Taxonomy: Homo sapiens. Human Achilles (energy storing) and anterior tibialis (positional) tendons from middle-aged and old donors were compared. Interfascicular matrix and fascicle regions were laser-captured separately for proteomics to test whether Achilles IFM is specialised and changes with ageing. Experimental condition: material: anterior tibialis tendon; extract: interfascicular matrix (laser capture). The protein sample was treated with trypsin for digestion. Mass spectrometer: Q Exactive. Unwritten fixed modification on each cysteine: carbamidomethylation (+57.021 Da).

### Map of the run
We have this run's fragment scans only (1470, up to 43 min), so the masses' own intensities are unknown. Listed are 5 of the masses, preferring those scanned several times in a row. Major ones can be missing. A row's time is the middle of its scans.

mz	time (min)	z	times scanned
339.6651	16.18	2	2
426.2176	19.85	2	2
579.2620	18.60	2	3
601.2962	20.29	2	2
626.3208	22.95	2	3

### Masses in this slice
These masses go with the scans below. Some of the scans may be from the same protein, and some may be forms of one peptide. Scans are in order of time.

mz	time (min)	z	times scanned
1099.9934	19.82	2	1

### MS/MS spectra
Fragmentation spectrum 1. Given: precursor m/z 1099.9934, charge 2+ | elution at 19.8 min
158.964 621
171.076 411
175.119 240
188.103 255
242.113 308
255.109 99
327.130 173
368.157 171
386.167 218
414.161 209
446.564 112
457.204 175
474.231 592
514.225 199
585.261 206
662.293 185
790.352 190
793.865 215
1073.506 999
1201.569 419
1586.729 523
Hits: {"GDAGAP[+15.9949]GAP[+15.9949]GSQGAP[+15.9949]GLQGMP[+15.9949]GER": "weak, 40%", "other": "weak, 60%"}
From: Collagen alpha-1(I) chain (COL1A1, P02452), if the peptide is right
Ions assigned: 175.119 -> y1, 474.231 -> y4, 662.293 -> y6, 790.352 -> y7, 1073.506 -> y10, 1201.569 -> y12, 1586.729 -> y16, 793.865 -> y16++, 457.204 -> y4-NH3, 171.076 -> P[+15.9949]G internal, 242.113 -> GAP[+15.9949] internal, 386.167 -> P[+15.9949]GSQ internal, 514.225 -> P[+15.9949]GSQGA internal

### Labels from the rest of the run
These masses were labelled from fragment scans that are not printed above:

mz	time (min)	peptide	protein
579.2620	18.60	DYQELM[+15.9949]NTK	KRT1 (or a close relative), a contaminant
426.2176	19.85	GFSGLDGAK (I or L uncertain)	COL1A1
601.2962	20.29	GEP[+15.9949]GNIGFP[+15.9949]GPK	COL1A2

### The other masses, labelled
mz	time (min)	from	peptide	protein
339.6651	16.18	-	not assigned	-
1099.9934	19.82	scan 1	GDAGAP[+15.9949]GAP[+15.9949]GSQGAP[+15.9949]GLQGMP[+15.9949]GER (only a guess)	COL1A1, if the peptide is right
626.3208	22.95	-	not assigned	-